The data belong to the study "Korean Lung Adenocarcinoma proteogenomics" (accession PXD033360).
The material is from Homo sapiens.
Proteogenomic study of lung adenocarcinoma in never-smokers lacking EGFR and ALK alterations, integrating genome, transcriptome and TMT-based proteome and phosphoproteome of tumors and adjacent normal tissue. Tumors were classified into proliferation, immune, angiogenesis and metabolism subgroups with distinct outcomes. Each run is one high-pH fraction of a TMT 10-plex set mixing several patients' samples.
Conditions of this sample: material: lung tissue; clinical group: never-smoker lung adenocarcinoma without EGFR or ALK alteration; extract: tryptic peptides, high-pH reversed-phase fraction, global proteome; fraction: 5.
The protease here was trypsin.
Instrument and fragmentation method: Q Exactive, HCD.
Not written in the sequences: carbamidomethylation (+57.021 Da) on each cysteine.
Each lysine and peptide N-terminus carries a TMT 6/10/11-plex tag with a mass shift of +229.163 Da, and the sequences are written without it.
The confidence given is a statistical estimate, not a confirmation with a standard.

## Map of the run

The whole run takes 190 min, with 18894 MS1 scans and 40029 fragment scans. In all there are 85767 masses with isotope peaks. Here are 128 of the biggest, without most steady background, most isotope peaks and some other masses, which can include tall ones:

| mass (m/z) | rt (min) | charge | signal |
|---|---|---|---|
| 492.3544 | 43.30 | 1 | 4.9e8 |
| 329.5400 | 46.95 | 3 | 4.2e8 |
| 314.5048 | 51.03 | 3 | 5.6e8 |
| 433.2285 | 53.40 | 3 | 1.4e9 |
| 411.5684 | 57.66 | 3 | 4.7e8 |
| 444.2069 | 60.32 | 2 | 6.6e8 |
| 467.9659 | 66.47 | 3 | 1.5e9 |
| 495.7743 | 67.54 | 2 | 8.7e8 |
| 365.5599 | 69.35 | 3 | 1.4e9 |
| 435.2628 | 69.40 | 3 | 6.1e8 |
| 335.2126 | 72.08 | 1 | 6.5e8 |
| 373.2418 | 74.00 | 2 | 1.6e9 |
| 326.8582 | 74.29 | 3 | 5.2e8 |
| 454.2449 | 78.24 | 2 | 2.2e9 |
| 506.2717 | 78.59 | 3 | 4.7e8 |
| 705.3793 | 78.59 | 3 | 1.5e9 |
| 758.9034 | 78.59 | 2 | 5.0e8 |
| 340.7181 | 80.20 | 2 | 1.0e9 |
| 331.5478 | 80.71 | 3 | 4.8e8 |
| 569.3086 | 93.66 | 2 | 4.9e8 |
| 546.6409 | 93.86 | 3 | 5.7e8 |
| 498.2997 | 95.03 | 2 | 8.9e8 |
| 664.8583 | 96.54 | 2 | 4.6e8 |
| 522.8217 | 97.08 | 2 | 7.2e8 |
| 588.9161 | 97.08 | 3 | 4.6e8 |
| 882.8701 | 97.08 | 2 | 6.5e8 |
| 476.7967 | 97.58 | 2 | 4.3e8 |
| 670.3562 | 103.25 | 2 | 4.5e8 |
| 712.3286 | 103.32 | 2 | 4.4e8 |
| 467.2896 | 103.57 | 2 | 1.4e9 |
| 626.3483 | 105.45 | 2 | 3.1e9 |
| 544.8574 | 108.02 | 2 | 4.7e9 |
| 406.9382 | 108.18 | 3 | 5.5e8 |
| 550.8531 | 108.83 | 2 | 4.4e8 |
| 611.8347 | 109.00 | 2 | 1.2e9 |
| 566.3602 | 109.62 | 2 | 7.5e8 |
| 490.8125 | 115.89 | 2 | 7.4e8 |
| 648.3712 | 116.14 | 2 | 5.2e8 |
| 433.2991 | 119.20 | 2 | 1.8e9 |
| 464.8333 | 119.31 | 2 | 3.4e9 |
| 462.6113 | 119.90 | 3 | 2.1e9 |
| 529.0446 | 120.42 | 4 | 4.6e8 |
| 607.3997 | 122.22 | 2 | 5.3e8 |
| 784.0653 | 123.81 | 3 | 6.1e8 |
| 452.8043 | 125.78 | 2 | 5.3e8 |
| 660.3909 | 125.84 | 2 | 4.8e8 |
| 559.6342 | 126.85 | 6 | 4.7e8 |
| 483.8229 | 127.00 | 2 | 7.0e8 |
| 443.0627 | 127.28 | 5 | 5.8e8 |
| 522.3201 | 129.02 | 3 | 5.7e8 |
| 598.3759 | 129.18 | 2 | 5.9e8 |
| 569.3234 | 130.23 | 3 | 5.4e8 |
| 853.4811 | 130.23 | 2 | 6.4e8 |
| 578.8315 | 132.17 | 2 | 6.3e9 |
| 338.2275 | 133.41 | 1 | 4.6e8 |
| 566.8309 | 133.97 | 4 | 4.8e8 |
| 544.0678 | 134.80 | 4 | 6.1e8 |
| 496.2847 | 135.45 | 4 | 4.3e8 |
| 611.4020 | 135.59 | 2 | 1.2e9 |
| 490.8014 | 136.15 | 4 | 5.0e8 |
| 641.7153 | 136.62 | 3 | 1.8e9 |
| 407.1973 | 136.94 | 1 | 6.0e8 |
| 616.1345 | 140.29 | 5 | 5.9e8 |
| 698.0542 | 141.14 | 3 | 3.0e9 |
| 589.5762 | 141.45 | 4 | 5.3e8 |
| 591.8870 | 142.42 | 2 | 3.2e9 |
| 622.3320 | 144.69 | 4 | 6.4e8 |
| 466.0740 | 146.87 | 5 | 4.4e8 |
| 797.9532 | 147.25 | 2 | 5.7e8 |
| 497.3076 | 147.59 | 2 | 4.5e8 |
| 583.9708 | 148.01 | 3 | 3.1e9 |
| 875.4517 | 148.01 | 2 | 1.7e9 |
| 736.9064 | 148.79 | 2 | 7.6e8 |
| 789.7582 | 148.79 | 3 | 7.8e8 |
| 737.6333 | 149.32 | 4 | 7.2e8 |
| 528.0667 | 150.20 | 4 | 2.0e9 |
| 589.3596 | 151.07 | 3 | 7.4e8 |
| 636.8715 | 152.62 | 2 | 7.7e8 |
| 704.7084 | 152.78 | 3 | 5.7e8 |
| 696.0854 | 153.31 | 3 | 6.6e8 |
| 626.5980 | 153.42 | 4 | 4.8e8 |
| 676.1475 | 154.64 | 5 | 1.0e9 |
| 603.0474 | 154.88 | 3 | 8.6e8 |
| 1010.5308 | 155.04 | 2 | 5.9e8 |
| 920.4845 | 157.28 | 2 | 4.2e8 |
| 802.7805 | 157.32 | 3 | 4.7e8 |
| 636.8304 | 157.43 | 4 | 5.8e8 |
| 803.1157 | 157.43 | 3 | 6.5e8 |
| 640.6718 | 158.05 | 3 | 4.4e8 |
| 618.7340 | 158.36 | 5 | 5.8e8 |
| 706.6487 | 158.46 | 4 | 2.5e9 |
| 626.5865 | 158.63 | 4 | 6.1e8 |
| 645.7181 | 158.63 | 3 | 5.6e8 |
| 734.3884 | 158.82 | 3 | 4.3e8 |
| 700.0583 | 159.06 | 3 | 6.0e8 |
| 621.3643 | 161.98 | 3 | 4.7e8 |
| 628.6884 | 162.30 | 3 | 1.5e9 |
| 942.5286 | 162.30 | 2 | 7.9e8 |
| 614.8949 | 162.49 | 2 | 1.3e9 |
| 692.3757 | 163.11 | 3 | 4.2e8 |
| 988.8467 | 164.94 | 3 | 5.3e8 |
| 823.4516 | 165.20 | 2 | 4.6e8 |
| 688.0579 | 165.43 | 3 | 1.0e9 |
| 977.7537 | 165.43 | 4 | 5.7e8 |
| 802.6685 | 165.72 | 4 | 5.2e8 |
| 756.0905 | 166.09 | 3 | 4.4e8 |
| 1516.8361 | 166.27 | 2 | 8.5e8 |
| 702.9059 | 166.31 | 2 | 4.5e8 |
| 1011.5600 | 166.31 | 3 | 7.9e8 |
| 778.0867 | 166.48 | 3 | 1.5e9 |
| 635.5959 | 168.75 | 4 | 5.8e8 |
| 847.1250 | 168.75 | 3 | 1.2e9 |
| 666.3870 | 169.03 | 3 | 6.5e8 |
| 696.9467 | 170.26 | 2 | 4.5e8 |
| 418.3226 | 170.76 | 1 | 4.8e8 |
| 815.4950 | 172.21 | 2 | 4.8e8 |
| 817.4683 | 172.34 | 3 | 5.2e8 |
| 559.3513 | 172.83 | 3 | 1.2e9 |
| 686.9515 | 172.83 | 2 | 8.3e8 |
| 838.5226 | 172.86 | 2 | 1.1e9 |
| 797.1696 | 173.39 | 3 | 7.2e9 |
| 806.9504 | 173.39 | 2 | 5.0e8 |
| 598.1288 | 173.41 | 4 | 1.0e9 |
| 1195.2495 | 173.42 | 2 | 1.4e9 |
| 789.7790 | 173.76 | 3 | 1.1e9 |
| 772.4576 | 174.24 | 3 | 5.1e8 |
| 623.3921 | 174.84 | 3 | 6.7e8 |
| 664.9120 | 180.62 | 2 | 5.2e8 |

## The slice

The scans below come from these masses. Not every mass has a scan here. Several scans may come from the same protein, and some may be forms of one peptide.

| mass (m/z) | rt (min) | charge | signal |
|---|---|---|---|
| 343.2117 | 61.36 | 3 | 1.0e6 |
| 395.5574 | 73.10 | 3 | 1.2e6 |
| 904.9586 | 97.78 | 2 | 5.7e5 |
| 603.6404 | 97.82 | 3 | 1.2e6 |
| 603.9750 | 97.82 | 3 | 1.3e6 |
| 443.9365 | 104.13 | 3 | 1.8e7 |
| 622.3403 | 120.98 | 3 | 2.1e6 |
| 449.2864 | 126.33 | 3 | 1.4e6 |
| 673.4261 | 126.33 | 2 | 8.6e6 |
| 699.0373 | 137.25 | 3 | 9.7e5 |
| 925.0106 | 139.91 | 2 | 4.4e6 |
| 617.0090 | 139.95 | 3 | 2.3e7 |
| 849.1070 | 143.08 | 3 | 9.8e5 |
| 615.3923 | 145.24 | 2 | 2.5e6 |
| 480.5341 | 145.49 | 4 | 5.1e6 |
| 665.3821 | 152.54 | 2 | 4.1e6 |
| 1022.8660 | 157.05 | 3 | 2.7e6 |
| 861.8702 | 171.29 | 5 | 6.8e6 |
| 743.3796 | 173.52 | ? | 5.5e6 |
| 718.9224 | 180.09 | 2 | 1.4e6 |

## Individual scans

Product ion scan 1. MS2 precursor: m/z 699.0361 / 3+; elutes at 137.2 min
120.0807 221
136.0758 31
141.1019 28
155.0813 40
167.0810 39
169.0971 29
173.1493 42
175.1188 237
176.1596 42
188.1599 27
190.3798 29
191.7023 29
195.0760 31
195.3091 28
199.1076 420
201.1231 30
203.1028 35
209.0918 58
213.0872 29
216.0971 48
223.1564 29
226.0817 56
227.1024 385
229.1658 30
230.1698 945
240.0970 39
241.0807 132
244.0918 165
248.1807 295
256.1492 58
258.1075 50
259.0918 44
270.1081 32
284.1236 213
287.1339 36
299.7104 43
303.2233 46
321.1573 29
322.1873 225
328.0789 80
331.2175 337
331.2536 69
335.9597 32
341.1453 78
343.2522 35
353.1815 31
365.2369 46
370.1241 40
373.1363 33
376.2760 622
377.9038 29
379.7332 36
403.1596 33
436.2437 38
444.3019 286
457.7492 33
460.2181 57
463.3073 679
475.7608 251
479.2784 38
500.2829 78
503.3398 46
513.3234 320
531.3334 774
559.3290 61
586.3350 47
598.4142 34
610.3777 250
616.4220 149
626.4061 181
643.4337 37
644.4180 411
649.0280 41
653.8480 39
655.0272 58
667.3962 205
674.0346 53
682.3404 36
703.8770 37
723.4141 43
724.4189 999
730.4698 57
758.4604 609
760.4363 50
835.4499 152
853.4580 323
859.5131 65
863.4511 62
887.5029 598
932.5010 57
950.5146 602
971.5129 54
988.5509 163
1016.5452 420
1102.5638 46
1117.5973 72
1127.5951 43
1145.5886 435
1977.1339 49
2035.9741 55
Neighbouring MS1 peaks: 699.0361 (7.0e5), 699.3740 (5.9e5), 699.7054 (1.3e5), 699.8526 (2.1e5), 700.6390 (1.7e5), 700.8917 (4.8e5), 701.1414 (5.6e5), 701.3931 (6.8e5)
Identified fragments: 724.4189 y5, 230.1698 whole tag, 531.3334 b3, 463.3073 y2, 376.2760 y1, 758.4604 b5, 950.5146 y7, 887.5029 b6, 1145.5886 b8, 199.1076 int EP-CO, 1016.5452 b7, 644.4180 b4, 227.1024 int EP, 331.2175 b1, 853.4580 y6, 513.3234 b3-H2O, 444.3019 b2, 475.7608 y7²⁺, 610.3777 y3, 120.0807 imm. F, 284.1236 int PEG, 667.3962 y4, 626.4061 b4-H2O, 244.0918 int NE, 988.5509 a7, 835.4499 y6-H2O, 616.4220 a4, 241.0807 int EE-H2O, 341.1453 int PEGG, 1117.5973 a8, 859.5131 a6, 209.0918 int EP-H2O, 730.4698 a5, 932.5010 y7-H2O, 226.0817 int NE-H2O, 216.0971 int NE-CO, 503.3398 a3, 303.2233 a1, 259.0918 int EE, 373.1363 int NEE, 201.1231 int LS
Peptide candidates:
1. TLSINEEEPEGGFSK [99%]
Protein: Liprin-beta-2 (PPFIBP2, Q8ND30)

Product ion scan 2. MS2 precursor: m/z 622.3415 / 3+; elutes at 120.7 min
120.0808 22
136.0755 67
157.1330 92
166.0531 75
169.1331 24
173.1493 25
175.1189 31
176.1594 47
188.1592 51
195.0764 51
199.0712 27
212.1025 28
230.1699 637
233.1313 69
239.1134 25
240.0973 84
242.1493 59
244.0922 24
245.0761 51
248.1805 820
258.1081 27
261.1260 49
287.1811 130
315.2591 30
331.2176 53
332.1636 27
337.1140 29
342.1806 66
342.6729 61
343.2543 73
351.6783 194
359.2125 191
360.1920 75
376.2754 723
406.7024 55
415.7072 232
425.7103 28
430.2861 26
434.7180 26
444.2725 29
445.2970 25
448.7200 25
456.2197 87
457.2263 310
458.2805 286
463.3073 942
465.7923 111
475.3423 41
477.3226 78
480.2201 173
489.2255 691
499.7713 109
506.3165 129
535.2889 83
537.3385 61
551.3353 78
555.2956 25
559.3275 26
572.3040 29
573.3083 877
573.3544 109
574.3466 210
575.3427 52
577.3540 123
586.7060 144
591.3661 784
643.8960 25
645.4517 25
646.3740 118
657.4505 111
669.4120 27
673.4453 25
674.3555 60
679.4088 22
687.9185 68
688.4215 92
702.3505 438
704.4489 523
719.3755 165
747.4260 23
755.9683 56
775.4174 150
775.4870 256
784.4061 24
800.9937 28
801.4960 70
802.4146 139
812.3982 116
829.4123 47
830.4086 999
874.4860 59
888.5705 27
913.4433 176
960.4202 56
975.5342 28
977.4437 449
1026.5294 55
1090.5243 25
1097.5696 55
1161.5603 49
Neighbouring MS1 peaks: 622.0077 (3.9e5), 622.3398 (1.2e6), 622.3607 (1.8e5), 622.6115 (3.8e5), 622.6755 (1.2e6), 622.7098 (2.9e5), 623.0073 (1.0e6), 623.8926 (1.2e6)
Identified fragments: 830.4086 b5, 463.3073 y2, 573.3083 b3, 591.3661 y3, 376.2754 y1, 230.1699 whole tag, 704.4489 y4, 977.4437 b6, 702.3505 b4, 458.2805 b2, 775.4870 y5, 359.2125 b1, 913.4433 b6-CH4SO, 802.4146 a5, 287.1811 y3-H2O²⁺, 812.3982 b5-H2O, 573.3544 y3-H2O, 240.0973 int EQ-H2O, 233.1313 int M(ox)L-CO, 674.3555 a4, 242.1493 int IQ, 960.4202 b6-NH3, 1097.5696 b8-CH4SO, 1026.5294 b7-CH4SO, 331.2176 a1, 245.0761 int DE, 1161.5603 b8, 261.1260 int M(ox)L, 258.1081 int EQ, 332.1636 int M(ox)LA, 888.5705 y6, 430.2861 a2, 555.2956 b3-H2O, 445.2970 y2-H2O, 1090.5243 b7
Peptide candidates:
1. EVDEQM(ox)LAIQSK [99%]
Protein: Tubulin beta-3 chain (TUBB3, Q13509) (or a close relative)

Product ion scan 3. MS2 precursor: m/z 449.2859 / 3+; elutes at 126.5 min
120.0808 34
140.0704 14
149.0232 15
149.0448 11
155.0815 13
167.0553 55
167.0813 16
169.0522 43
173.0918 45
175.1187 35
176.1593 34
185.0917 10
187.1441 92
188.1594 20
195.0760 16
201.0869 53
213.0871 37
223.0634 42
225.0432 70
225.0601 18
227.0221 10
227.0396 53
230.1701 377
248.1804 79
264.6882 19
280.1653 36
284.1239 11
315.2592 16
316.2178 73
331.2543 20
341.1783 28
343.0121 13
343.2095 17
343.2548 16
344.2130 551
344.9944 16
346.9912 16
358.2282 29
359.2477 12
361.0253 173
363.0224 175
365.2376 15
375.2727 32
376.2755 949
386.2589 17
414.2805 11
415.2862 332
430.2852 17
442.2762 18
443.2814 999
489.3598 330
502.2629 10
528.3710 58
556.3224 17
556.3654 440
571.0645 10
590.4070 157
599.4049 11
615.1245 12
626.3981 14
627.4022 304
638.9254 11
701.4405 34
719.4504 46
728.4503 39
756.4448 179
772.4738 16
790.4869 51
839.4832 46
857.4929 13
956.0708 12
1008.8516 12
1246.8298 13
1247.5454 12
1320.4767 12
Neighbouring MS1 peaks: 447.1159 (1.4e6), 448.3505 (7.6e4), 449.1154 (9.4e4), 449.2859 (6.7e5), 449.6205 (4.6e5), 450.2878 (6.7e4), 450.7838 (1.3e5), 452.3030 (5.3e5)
Identified fragments: 443.2814 b2, 376.2755 y1, 344.2130 b1, 556.3654 b3, 230.1701 whole tag, 415.2862 a2, 489.3598 y2, 627.4022 b4, 756.4448 b5, 590.4070 y3, 316.2178 a1, 528.3710 a3, 201.0869 int AE, 790.4869 y5, 719.4504 y4, 839.4832 b6-H2O, 173.0918 int AE-CO, 728.4503 a5, 701.4405 y4-H2O, 772.4738 y5-H2O, 857.4929 b6, 359.2477 y1-NH3, 599.4049 a4
Peptide candidates:
1. NVIAETIK [99%]
Protein: Bcl-2-like protein 15 (BCL2L15, Q5TBC7)

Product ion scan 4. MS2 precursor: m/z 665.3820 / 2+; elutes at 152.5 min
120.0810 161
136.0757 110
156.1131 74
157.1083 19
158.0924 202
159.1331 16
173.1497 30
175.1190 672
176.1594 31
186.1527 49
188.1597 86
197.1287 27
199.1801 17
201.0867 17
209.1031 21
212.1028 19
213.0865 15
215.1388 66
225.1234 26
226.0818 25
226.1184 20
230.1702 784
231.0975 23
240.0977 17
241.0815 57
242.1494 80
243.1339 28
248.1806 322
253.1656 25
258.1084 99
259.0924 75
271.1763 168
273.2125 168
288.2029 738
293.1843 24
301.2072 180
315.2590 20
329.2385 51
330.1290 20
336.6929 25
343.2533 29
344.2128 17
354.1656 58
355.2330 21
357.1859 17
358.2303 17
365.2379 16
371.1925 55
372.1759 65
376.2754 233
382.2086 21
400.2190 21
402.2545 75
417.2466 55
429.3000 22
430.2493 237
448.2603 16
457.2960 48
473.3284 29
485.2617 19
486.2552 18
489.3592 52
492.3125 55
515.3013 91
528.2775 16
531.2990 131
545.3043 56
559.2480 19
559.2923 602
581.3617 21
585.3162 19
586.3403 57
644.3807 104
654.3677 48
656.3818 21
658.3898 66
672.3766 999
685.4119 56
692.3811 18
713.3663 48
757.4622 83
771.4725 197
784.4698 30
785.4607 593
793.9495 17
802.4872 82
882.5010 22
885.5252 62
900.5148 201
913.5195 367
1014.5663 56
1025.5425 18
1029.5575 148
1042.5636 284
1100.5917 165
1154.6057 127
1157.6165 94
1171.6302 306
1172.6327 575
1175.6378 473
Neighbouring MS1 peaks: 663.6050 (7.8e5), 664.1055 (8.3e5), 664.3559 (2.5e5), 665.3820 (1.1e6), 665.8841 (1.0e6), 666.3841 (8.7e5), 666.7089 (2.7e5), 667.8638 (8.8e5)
Identified fragments: 672.3766 b4, 230.1702 whole tag, 288.2029 y2, 175.1190 y1, 559.2923 b3, 785.4607 b5, 913.5195 b6, 1042.5636 b7, 430.2493 b2, 158.0924 y1-NH3, 900.5148 y7, 771.4725 y6, 301.2072 b1, 273.2125 a1, 271.1763 y2-NH3, 1029.5575 y8, 531.2990 a3, 644.3807 a4, 258.1084 int QE, 757.4622 a5, 242.1494 int LQ, 259.0924 int EE, 402.2545 a2, 658.3898 y5, 215.1388 int EL-CO, 372.1759 int EEL, 885.5252 a6, 354.1656 int EEL-H2O, 241.0815 int EE-H2O, 545.3043 y4, 1014.5663 a7, 417.2466 y3, 371.1925 int LQE, 654.3677 b4-H2O, 243.1339 int EL, 225.1234 int EL-H2O, 231.0975 int EE-CO, 882.5010 y7-H2O, 355.2330 int LLQ, 400.2190 y3-NH3, 656.3818 precursor-H2O²⁺, 157.1083 y1-H2O, 485.2617 int EELL, 1025.5425 b7-NH3, 240.0977 int QE-H2O, 528.2775 y4-NH3
Peptide candidates:
1. AEELLQELR [99%]
Protein: Liprin-beta-2 (PPFIBP2, Q8ND30)

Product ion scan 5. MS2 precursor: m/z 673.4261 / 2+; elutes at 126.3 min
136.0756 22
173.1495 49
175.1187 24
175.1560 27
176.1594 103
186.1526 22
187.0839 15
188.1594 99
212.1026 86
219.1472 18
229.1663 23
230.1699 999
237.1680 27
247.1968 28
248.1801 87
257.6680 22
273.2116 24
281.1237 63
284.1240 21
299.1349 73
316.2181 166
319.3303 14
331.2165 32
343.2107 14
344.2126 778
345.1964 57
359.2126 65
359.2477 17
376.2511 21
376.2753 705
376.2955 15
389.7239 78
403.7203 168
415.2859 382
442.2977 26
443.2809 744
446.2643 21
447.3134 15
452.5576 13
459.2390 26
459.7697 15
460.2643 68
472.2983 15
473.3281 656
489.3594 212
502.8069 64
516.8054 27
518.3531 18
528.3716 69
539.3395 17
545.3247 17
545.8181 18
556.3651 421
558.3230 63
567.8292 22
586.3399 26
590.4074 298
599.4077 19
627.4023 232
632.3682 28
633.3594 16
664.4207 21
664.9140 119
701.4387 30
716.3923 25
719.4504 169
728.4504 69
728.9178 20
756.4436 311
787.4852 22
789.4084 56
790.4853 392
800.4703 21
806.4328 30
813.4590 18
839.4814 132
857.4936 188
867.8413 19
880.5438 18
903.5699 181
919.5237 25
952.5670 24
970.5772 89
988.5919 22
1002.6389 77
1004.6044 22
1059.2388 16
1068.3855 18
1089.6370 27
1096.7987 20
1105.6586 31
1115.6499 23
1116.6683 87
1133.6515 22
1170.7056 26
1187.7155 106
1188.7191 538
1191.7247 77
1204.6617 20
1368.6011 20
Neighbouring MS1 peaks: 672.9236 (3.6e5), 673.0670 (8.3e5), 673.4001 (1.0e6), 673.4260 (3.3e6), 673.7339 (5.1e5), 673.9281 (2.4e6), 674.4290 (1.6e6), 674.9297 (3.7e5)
Same neutral mass as scan 3, in a different charge state and at about the same time. The peaks in common include scan 3's b4, b5, b6, y1, y2, y3, y4 and y5.
Identified fragments: 230.1699 whole tag, 344.2126 b1, 443.2809 b2, 376.2753 y1, 556.3651 b3, 790.4853 y5, 415.2859 a2, 756.4436 b5, 590.4074 y3, 627.4023 b4, 489.3594 y2, 857.4936 b6, 903.5699 y6, 719.4504 y4, 316.2181 a1, 839.4814 b6-H2O, 664.9140 precursor-NH3²⁺, 970.5772 b7, 1002.6389 y7, 528.3716 a3, 728.4504 a5, 701.4387 y4-H2O, 952.5670 b7-H2O, 664.4207 precursor-H2O²⁺, 599.4077 a4, 539.3395 b3-NH3, 359.2477 y1-NH3
Peptide candidates:
1. NVIAETIK [99%]
Protein: Bcl-2-like protein 15 (BCL2L15, Q5TBC7)

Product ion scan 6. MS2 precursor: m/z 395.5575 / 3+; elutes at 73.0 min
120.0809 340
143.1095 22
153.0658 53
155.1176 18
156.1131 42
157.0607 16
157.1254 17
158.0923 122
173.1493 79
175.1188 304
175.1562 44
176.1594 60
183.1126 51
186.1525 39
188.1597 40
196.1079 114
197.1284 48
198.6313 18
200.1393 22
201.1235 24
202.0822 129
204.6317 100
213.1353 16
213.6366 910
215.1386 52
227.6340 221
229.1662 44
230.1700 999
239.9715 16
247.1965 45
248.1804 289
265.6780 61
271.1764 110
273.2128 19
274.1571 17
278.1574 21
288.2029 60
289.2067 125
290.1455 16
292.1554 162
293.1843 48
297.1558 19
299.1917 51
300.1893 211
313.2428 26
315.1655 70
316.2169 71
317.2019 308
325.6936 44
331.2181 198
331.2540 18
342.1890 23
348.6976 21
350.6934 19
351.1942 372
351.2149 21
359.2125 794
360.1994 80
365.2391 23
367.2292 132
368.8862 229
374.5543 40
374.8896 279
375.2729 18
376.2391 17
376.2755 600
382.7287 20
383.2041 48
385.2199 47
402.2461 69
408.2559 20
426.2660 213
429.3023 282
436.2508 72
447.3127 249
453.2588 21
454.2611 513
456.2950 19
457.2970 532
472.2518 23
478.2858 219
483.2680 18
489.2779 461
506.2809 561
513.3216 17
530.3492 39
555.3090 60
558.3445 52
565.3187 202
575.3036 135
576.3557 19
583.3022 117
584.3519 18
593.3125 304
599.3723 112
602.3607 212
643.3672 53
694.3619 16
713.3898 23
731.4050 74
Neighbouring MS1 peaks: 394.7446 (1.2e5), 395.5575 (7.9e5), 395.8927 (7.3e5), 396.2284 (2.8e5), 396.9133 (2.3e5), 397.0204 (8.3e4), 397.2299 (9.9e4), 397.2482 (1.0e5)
Identified fragments: 230.1700 whole tag, 454.2611 b2, 489.2779 y4, 317.2019 b1, 175.1188 y1, 227.6340 b2²⁺, 426.2660 a2, 602.3607 y5, 292.1554 b3²⁺, 289.2067 a1, 158.0923 y1-NH3, 583.3022 b3, 271.1764 y2-NH3, 731.4050 y6, 436.2508 b2-H2O, 315.1655 int LSN, 402.2461 y3, 288.2029 y2, 555.3090 a3, 383.2041 b5-H2O²⁺, 385.2199 y3-NH3, 472.2518 y4-NH3, 713.3898 y6-H2O, 348.6976 b4²⁺, 297.1558 int LSN-H2O, 584.3519 y5-H2O
Peptide candidates:
1. SHELSNLR [99%]
Protein: Golgin subfamily A member 5 (GOLGA5, Q8TBA6)

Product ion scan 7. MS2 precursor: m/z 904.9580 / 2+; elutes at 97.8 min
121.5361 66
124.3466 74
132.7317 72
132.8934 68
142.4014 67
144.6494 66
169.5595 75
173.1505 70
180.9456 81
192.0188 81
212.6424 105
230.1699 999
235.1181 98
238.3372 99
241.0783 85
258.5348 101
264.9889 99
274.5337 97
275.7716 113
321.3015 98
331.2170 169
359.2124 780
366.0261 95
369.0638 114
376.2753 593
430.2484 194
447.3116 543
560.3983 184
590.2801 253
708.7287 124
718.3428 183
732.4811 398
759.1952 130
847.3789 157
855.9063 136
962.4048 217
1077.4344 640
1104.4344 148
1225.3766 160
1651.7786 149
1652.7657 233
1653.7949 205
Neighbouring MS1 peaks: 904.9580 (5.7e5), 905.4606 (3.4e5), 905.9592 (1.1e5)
Identified fragments: 230.1699 whole tag, 359.2124 b1, 1077.4344 b7, 376.2753 y1, 447.3116 y2, 732.4811 y5, 590.2801 b3, 962.4048 b6, 430.2484 b2, 560.3983 y3, 718.3428 b4, 331.2170 a1, 847.3789 b5
Peptide candidates:
1. EACQEDDATIAK [99%]
Protein: Hyaluronan and proteoglycan link protein 3 (HAPLN3, Q96S86)

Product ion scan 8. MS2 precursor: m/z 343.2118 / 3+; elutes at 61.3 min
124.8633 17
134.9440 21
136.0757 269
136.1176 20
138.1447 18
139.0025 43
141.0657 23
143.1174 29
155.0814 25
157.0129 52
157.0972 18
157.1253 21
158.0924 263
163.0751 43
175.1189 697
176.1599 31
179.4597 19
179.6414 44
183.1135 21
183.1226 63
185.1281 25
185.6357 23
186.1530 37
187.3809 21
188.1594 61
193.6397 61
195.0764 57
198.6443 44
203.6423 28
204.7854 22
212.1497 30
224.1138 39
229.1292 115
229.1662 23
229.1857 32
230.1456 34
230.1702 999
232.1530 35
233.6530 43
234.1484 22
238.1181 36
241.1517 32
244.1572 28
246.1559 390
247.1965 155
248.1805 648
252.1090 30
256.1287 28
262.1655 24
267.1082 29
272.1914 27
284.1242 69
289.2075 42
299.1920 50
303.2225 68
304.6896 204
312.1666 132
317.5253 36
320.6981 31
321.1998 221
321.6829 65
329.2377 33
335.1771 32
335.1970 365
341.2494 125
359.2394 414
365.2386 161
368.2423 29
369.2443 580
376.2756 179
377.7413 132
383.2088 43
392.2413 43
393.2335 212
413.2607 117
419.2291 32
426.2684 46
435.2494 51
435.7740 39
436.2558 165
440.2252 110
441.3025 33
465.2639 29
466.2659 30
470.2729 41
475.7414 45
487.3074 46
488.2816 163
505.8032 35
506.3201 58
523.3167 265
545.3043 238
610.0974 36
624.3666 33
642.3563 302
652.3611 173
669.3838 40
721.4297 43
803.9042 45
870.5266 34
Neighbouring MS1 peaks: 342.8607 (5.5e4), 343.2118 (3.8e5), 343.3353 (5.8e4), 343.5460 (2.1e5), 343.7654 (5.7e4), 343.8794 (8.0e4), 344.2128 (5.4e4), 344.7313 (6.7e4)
Identified fragments: 230.1702 whole tag, 175.1189 y1, 359.2394 y3, 246.1559 y2, 335.1970 b4²⁺, 642.3563 y6, 523.3167 b3-NH3, 158.0924 y1-NH3, 545.3043 y5, 652.3611 b4-NH3, 488.2816 y4, 229.1292 y2-NH3, 284.1242 int PGE, 321.6829 y6²⁺, 193.6397 b1²⁺, 233.6530 b2-NH3²⁺, 470.2729 y4-H2O, 669.3838 b4, 262.1655 b3-NH3²⁺
Peptide candidates:
1. RPGELAR [99%]
Protein: Disabled homolog 2-interacting protein (DAB2IP, Q5VWQ8)

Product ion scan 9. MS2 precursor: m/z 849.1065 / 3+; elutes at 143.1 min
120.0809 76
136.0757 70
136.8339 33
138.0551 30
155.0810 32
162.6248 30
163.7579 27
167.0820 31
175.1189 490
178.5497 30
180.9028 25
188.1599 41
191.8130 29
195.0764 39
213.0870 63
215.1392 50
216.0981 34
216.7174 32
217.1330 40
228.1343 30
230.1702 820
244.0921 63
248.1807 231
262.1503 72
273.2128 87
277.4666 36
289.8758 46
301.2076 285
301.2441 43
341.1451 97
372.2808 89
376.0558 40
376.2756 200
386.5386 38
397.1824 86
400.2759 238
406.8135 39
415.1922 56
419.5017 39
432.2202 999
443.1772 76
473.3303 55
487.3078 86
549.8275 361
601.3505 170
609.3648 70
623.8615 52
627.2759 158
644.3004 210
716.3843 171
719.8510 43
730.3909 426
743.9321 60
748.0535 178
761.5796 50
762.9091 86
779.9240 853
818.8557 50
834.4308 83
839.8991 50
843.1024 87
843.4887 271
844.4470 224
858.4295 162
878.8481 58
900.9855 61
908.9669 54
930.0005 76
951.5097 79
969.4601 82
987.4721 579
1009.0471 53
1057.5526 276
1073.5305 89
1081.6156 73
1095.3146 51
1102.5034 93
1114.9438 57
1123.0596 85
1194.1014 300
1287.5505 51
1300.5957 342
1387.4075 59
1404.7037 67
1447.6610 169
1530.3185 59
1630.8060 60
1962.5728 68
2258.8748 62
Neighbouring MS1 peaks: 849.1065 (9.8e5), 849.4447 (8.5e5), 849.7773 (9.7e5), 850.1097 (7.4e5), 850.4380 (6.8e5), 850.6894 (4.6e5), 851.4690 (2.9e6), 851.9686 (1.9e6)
Identified fragments: 432.2202 y3, 779.9240 b12²⁺, 230.1702 whole tag, 987.4721 y8, 175.1189 y1, 730.3909 b5, 549.8275 b8²⁺, 1300.5957 y11, 301.2076 b1, 1057.5526 b17²⁺, 400.2759 b2, 844.4470 b13²⁺, 644.3004 y5, 601.3505 b4, 1447.6610 y12, 858.4295 y7, 627.2759 y5-NH3, 341.1451 int PDQ, 1102.5034 y9, 1073.5305 y18²⁺, 372.2808 a2, 273.2128 a1, 843.1024 precursor-H2O³⁺, 487.3078 b3, 1123.0596 y19²⁺, 969.4601 y8-H2O, 951.5097 b15²⁺, 120.0809 imm. F, 443.1772 int PTDQ(deam), 1081.6156 b8-NH3, 213.0870 int PD, 244.0921 int NE, 900.9855 b14²⁺, 415.1922 y3-NH3, 215.1392 int LT, 216.0981 int NE-CO
Peptide candidates:
1. AVSNEIVRFPTDQ(deam)LTPDQER [99%]
Protein: Myeloperoxidase (MPO, P05164)

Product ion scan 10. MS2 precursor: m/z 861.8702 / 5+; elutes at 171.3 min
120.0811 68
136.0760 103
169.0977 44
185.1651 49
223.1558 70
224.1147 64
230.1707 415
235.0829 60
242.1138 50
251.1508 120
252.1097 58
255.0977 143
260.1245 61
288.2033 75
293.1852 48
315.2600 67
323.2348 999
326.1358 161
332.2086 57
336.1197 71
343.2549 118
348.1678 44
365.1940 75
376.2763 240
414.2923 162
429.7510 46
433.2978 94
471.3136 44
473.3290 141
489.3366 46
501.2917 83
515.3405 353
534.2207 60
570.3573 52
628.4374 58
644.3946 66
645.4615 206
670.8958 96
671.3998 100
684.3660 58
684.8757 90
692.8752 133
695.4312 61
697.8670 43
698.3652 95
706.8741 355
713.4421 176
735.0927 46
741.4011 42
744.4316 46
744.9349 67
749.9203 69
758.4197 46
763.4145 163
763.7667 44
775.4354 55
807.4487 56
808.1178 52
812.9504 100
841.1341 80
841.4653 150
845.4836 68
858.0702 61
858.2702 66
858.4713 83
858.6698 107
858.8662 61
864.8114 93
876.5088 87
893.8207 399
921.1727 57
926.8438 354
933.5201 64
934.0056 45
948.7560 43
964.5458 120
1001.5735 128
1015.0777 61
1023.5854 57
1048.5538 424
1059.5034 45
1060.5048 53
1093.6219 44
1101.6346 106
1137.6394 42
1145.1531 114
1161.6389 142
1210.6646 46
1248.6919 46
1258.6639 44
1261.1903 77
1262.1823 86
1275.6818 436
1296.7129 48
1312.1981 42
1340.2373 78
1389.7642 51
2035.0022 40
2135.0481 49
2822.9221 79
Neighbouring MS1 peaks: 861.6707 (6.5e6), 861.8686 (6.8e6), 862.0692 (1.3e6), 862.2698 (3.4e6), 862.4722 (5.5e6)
Identified fragments: 323.2348 y3²⁺, 1275.6818 b10, 1048.5538 b8, 230.1707 whole tag, 893.8207 y23³⁺, 706.8741 b11²⁺, 926.8438 y24³⁺, 515.3405 b3, 376.2763 y1, 645.4615 y3, 713.4421 b5, 763.4145 b12²⁺, 414.2923 b2, 841.4653 y21³⁺+i, 1161.6389 b9, 251.1508 int HL, 964.5458 y25³⁺, 343.2549 b1, 1145.1531 y19²⁺, 858.6698 precursor-NH3⁵⁺+3i, 1101.6346 y18²⁺, 136.0760 imm. Y, 812.9504 b13²⁺, 671.3998 y10²⁺+i, 670.8958 y10²⁺, 698.3652 b11-NH3²⁺, 864.8114 y22³⁺, 876.5088 b6, 858.4713 precursor-NH3⁵⁺+2i, 841.1341 y21³⁺, 1340.2373 y23²⁺, 1261.1903 y21²⁺, 365.1940 int LNH, 336.1197 int YGD, 223.1558 int HL-CO, 120.0811 imm. F, 315.2600 a1, 744.9349 y11²⁺+i, 858.2702 precursor-NH3⁵⁺+i, 224.1147 int NH-CO, 933.5201 b7, 858.0702 precursor-NH3⁵⁺, 695.4312 b5-H2O, 1015.0777 y16-NH3²⁺, 260.1245 int SAT, 534.2207 int PTYGD, 252.1097 int NH, 628.4374 y3-NH3, 1023.5854 y16²⁺, 807.4487 y20³⁺, 1389.7642 y24²⁺, 242.1138 int SAT-H2O, 1296.7129 y22²⁺, 1210.6646 y20²⁺, 744.4316 y11²⁺, 763.7667 y19³⁺, 1258.6639 b10-NH3, 697.8670 b11-H2O²⁺
Peptide candidates:
1. LATPTYGDLNHLVSATMSGVTTSLRFPGQLNADLRK with an M+2 precursor [99%]
Protein: Tubulin beta-3 chain (TUBB3, Q13509)

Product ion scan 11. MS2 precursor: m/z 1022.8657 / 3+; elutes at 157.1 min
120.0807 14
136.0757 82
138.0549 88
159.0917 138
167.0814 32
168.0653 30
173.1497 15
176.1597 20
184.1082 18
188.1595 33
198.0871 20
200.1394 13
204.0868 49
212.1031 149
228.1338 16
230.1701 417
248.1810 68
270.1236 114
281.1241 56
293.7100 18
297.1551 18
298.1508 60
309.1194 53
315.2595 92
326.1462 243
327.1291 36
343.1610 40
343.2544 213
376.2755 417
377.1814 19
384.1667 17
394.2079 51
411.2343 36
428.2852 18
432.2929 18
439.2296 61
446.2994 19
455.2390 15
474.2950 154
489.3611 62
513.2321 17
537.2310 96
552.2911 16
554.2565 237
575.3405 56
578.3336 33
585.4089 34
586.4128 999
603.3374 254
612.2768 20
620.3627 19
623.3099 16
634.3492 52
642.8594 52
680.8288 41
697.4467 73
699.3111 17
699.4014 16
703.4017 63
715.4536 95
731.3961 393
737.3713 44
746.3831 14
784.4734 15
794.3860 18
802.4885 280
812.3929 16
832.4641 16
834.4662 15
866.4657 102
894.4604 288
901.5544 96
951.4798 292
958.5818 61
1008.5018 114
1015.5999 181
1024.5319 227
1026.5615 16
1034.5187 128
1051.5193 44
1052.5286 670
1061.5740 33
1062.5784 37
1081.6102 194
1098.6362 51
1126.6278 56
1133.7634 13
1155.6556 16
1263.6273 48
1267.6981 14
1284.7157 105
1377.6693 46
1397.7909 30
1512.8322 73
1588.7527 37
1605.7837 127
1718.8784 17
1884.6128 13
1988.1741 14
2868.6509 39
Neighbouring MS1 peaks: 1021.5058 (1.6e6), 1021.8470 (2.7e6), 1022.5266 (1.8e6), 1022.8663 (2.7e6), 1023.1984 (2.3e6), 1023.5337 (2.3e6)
Identified fragments: 586.4128 y3, 1052.5286 b7, 376.2755 y1, 230.1701 whole tag, 731.3961 b4, 951.4798 b6, 894.4604 b5, 802.4885 y5, 603.3374 b3, 326.1462 int PNN, 554.2565 int PNNID, 1024.5319 a7, 343.2544 b1, 1015.5999 y8, 474.2950 b2, 212.1031 int PN, 159.0917 imm. W, 1034.5187 b7-H2O, 1605.7837 b12, 1284.7157 y10-CH4SO, 866.4657 a5, 901.5544 y6, 715.4536 y4, 315.2595 a1, 136.0757 imm. Y, 697.4467 y4-H2O, 1512.8322 y12-CH4SO, 703.4017 a4, 489.3611 y2, 439.2296 int PNNI, 958.5818 y7, 575.3405 a3, 1098.6362 y9-CH4SO, 1263.6273 b9, 1377.6693 b10, 343.1610 int NID, 1588.7527 b12-NH3, 1397.7909 y11-CH4SO, 446.2994 a2, 184.1082 int PN-CO, 293.7100 y3²⁺, 228.1338 int NI, 784.4734 y5-H2O, 200.1394 int NI-CO
Peptide candidates:
1. LMEQYGTPNNIDIWM(ox)GGVSEPLK [99%]
Protein: Myeloperoxidase (MPO, P05164)

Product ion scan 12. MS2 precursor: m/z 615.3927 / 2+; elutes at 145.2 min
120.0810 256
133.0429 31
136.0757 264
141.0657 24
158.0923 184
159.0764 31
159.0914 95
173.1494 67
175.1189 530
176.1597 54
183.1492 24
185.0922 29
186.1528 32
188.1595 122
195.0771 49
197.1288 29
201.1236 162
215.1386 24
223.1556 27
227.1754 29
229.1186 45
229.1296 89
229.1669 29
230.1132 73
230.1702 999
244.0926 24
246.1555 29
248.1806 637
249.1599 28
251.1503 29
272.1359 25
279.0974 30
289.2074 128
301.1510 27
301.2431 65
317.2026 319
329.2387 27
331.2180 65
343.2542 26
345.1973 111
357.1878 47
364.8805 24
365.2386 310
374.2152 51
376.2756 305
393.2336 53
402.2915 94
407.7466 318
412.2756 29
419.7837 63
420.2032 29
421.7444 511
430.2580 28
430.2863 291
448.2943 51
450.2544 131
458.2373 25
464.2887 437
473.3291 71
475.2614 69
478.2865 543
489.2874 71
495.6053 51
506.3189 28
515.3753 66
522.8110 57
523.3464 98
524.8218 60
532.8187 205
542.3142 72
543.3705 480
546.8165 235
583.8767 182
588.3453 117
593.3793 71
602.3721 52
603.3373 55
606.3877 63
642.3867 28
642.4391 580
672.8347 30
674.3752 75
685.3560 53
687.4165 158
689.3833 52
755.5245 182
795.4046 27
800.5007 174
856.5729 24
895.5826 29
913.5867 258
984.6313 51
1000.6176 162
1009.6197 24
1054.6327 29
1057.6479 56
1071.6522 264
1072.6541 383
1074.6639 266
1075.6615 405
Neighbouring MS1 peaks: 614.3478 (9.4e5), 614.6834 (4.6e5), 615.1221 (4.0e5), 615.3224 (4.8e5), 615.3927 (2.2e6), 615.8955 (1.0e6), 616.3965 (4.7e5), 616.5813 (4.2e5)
Identified fragments: 230.1702 whole tag, 642.4391 b4, 175.1189 y1, 543.3705 b3, 317.2026 b1, 430.2863 b2, 913.5867 b7, 158.0923 y1-NH3, 755.5245 b5, 800.5007 y8, 687.4165 y7, 289.2074 a1, 588.3453 y6, 402.2915 a2, 229.1296 y2-NH3, 230.1132 int TGA, 475.2614 y5, 515.3753 a3, 606.3877 precursor-H2O²⁺, 448.2943 y9-H2O²⁺, 984.6313 b8, 374.2152 y4, 357.1878 y4-NH3, 412.2756 b2-H2O, 895.5826 b7-H2O, 246.1555 y2, 301.1510 int TGAA, 458.2373 y5-NH3, 856.5729 b6
Peptide candidates:
1. SLLVLTGAAR [99%]
Protein: Alpha-ketoglutarate-dependent dioxygenase alkB homolog 4 (ALKBH4, Q9NXW9)

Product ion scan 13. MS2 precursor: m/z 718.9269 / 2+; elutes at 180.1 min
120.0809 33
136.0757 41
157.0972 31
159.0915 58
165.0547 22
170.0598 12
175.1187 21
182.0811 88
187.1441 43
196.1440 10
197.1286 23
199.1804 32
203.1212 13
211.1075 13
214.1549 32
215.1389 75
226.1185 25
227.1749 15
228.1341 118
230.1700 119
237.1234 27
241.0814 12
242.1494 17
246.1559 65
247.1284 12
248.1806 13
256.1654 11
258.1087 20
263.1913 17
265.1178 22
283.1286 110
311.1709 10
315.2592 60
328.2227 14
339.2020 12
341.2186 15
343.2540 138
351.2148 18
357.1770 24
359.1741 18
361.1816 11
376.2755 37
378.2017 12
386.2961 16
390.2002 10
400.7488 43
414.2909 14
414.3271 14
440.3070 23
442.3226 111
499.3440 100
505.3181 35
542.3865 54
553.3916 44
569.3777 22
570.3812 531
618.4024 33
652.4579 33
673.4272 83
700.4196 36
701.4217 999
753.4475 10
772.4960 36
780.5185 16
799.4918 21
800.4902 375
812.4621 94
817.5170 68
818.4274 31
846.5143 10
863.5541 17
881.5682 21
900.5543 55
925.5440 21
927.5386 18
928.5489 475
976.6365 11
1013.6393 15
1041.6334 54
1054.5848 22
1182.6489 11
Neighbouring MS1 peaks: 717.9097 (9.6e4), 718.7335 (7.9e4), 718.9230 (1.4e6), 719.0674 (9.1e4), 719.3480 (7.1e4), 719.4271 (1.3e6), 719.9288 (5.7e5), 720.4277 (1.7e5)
Identified fragments: 701.4217 b5, 570.3812 b4, 928.5489 b7, 800.4902 b6, 343.2540 b1, 230.1700 whole tag, 228.1341 int VQ, 442.3226 b2, 283.1286 y2, 499.3440 b3, 182.0811 y1, 673.4272 a5, 215.1389 int IT, 315.2592 a1, 900.5543 a7, 1041.6334 b8, 542.3865 a4, 187.1441 int IT-CO, 136.0757 imm. Y, 772.4960 a6, 199.1804 int II-CO, 214.1549 int QI-CO, 157.0972 int VG, 197.1286 int IT-H2O, 265.1178 y2-H2O, 359.1741 int MVQ, 242.1494 int QI, 341.2186 int VQI, 1013.6393 a8, 227.1749 int II, 414.3271 a2, 328.2227 int IIT, 378.2017 y3-H2O
Peptide candidates:
1. IVGAMVQIITY [90%]
Protein: Myeloperoxidase (MPO, P05164)

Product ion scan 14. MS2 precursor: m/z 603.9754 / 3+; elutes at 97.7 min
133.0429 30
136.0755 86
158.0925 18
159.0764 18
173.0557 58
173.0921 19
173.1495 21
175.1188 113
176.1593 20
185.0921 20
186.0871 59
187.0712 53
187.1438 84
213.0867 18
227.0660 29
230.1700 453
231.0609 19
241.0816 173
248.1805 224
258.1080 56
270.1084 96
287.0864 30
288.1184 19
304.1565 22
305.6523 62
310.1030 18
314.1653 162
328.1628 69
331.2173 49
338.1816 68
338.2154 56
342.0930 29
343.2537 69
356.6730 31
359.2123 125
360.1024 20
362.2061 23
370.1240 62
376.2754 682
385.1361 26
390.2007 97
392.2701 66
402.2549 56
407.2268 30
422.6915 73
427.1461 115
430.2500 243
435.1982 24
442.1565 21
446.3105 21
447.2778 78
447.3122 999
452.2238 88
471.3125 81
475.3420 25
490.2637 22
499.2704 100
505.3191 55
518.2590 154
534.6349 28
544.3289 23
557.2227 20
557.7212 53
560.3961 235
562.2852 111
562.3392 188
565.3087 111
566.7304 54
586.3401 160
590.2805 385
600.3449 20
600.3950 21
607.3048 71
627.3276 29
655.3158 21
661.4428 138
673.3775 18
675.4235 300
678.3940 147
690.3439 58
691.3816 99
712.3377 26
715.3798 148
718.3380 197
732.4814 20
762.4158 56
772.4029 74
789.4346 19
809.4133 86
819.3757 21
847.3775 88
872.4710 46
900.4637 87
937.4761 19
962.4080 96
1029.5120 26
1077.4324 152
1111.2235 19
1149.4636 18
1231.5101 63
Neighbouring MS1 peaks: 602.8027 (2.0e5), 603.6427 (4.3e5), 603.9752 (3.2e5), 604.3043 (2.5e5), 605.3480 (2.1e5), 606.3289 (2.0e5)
Identified fragments: 447.3122 y2, 376.2754 y1, 230.1700 whole tag, 590.2805 b3, 430.2500 b2, 560.3961 y3, 718.3380 b4, 1077.4324 b7, 661.4428 y4, 359.2123 b1, 562.2852 a3, 270.1084 int DAT-H2O, 962.4080 b6, 847.3775 b5, 1231.5101 b9-H2O, 690.3439 a4, 402.2549 a2, 258.1080 int QE, 187.0712 int DA, 331.2173 a1, 133.0429 imm. C(cam), 342.0930 int EDD-H2O, 732.4814 y5, 360.1024 int EDD, 173.0921 int AT, 231.0609 int DD, 288.1184 int DAT, 159.0764 int DA-CO
Peptide candidates:
1. EACQEDDATIAK with an M+1 precursor [99%]
Protein: Hyaluronan and proteoglycan link protein 3 (HAPLN3, Q96S86)

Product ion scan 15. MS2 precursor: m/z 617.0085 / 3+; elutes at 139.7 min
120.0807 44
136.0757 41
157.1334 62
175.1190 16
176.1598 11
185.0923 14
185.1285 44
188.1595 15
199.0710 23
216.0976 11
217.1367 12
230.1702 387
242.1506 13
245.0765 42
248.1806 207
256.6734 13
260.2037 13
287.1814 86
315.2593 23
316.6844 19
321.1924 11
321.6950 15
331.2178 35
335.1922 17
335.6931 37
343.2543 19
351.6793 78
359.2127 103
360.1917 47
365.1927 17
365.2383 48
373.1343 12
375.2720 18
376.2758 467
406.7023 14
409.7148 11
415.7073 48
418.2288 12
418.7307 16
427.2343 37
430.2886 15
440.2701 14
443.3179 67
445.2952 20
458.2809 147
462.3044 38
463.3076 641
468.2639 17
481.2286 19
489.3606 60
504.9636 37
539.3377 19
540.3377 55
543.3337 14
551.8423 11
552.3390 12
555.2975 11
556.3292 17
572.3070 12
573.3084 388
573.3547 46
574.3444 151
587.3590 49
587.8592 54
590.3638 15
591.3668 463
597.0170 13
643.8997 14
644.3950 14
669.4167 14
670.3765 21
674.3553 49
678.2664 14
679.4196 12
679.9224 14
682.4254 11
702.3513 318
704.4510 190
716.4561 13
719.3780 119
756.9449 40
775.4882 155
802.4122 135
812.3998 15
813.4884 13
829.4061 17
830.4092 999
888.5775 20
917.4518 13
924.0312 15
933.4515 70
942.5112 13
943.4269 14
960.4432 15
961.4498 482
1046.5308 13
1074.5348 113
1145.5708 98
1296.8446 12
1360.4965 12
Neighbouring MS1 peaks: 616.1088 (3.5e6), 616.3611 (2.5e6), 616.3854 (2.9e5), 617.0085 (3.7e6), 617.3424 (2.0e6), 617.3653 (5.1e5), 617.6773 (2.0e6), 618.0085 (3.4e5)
Relative to scan 2, the neutral mass is about 16.00 Da lighter. Shared peaks include that scan's b4, b5, y1, y2, y3, y4, y5 and y6. Moved by the same mass: scan 2's b6 to 961.4498, b7 to 1074.5348, b8 to 1145.5708.
Identified fragments: 830.4092 b5, 463.3076 y2, 961.4498 b6, 376.2758 y1, 591.3668 y3, 573.3084 b3, 230.1702 whole tag, 702.3513 b4, 704.4510 y4, 775.4882 y5, 574.3444 y8²⁺, 458.2809 b2, 802.4122 a5, 1074.5348 b7, 359.2127 b1, 1145.5708 b8, 287.1814 y3-H2O²⁺, 933.4515 a6, 157.1334 int LA-CO, 674.3553 a4, 573.3547 y3-H2O, 185.1285 int LA, 245.0765 int DE, 331.2178 a1, 445.2952 y2-H2O, 888.5775 y6, 430.2886 a2, 812.3998 b5-H2O, 440.2701 b2-H2O, 242.1506 int IQ, 373.1343 int DEQ, 555.2975 b3-H2O, 216.0976 int QS
Peptide candidates:
1. EVDEQMLAIQSK [99%]
Protein: Tubulin beta-3 chain (TUBB3, Q13509) (or a close relative)

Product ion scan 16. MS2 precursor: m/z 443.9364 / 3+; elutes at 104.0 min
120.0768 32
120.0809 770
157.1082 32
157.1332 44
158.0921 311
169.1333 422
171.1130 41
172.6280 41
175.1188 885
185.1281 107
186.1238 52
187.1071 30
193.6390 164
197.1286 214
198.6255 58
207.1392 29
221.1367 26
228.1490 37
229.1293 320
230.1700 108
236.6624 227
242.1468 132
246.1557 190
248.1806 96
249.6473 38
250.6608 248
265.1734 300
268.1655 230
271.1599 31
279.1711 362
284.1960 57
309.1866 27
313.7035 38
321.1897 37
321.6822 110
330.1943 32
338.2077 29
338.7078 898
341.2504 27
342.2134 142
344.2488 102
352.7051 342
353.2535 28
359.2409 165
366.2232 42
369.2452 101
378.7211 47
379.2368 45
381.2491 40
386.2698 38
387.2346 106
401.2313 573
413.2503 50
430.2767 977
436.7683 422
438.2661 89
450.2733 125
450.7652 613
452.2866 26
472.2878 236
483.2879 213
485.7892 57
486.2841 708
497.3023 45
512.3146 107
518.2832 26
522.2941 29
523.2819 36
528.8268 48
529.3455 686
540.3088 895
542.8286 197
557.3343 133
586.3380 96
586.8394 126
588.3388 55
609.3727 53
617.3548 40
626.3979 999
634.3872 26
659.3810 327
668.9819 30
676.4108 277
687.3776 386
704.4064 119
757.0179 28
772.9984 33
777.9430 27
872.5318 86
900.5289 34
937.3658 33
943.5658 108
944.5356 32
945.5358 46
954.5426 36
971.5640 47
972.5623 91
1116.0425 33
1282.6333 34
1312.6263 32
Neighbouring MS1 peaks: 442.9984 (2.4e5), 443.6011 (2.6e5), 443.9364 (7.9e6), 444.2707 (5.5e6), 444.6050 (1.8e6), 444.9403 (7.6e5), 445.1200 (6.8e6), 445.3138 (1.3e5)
Identified fragments: 626.3979 y6, 430.2767 y4, 540.3088 b3-NH3, 175.1188 y1, 120.0809 imm. F, 486.2841 b7²⁺, 529.3455 y5, 450.7652 b6²⁺, 401.2313 b5²⁺, 169.1333 int PV-CO, 687.3776 b4-NH3, 279.1711 b3²⁺, 352.7051 b4²⁺, 229.1293 y2-NH3, 158.0921 y1-NH3, 265.1734 y5²⁺, 676.4108 a4, 250.6608 b2²⁺, 268.1655 int PVA, 197.1286 int PV, 483.2879 b2-NH3, 542.8286 b8²⁺, 246.1557 y2, 359.2409 y3, 193.6390 b1²⁺, 342.2134 y3-NH3, 557.3343 b3, 242.1468 b2-NH3²⁺, 704.4064 b4, 943.5658 a7, 230.1700 whole tag, 185.1281 int AL, 512.3146 y5-NH3, 387.2346 y7²⁺, 872.5318 a6, 284.1960 int VAL, 609.3727 y6-NH3, 413.2503 y4-NH3, 378.7211 y7-NH3²⁺, 971.5640 b7, 157.1332 int AL-CO, 171.1130 int VA, 381.2491 int PVAL, 313.7035 y6²⁺, 386.2698 b1, 954.5426 b7-NH3, 900.5289 b6, 944.5356 y9, 157.1082 y1-H2O, 452.2866 int PVALA
Peptide candidates:
1. RNGFPVALAR [99%]
Protein: Myeloperoxidase (MPO, P05164)

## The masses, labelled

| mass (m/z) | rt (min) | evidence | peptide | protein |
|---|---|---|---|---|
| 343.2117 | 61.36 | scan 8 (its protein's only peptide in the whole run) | RPGELAR | DAB2IP (rests on one peptide) |
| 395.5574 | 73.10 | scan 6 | SHELSNLR | GOLGA5 |
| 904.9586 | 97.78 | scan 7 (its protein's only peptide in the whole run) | EACQEDDATIAK | HAPLN3 (rests on one peptide) |
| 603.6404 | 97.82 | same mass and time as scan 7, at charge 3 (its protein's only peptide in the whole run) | EACQEDDATIAK | HAPLN3 (rests on one peptide) |
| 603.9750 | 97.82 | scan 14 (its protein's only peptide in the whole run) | EACQEDDATIAK with an M+1 precursor | HAPLN3 (rests on one peptide) |
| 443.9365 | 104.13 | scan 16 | RNGFPVALAR | MPO |
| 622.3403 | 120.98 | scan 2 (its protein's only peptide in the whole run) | EVDEQM(ox)LAIQSK | TUBB3 (or a close relative) (rests on one peptide) |
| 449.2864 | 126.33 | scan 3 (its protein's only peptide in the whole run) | NVIAETIK | BCL2L15 (rests on one peptide) |
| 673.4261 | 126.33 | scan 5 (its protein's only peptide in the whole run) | NVIAETIK | BCL2L15 (rests on one peptide) |
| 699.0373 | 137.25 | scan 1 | TLSINEEEPEGGFSK | PPFIBP2 |
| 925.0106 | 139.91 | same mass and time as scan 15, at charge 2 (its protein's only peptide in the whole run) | EVDEQMLAIQSK | TUBB3 (or a close relative) (rests on one peptide) |
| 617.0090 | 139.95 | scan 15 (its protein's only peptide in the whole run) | EVDEQMLAIQSK | TUBB3 (or a close relative) (rests on one peptide) |
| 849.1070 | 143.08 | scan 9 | AVSNEIVRFPTDQ(deam)LTPDQER | MPO |
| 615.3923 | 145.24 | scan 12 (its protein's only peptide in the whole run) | SLLVLTGAAR | ALKBH4 (rests on one peptide) |
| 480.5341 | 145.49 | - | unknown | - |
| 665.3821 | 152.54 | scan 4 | AEELLQELR | PPFIBP2 |
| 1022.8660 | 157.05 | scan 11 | LMEQYGTPNNIDIWM(ox)GGVSEPLK | MPO |
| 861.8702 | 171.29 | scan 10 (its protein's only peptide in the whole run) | LATPTYGDLNHLVSATMSGVTTSLRFPGQLNADLRK with an M+2 precursor | TUBB3 (rests on one peptide) |
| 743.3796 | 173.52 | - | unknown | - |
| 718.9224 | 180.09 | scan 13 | IVGAMVQIITY | MPO |

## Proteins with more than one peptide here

- Scans 1 and 4: 2 peptides of Liprin-beta-2 (PPFIBP2, Q8ND30). These scans cover residues 205-213 and 327-341 of its 876 residues.
- Scans 2, 10 and 15: 2 peptides of Tubulin beta-3 chain (TUBB3, Q13509). These scans cover residues 217-252 and 325-336 of its 450 residues. 1 of the peptides could also come from a close relative.
- Scans 9, 11, 13 and 16: 4 peptides of Myeloperoxidase (MPO, P05164). These scans cover residues 219-248, 449-459 and 630-652 of its 745 residues.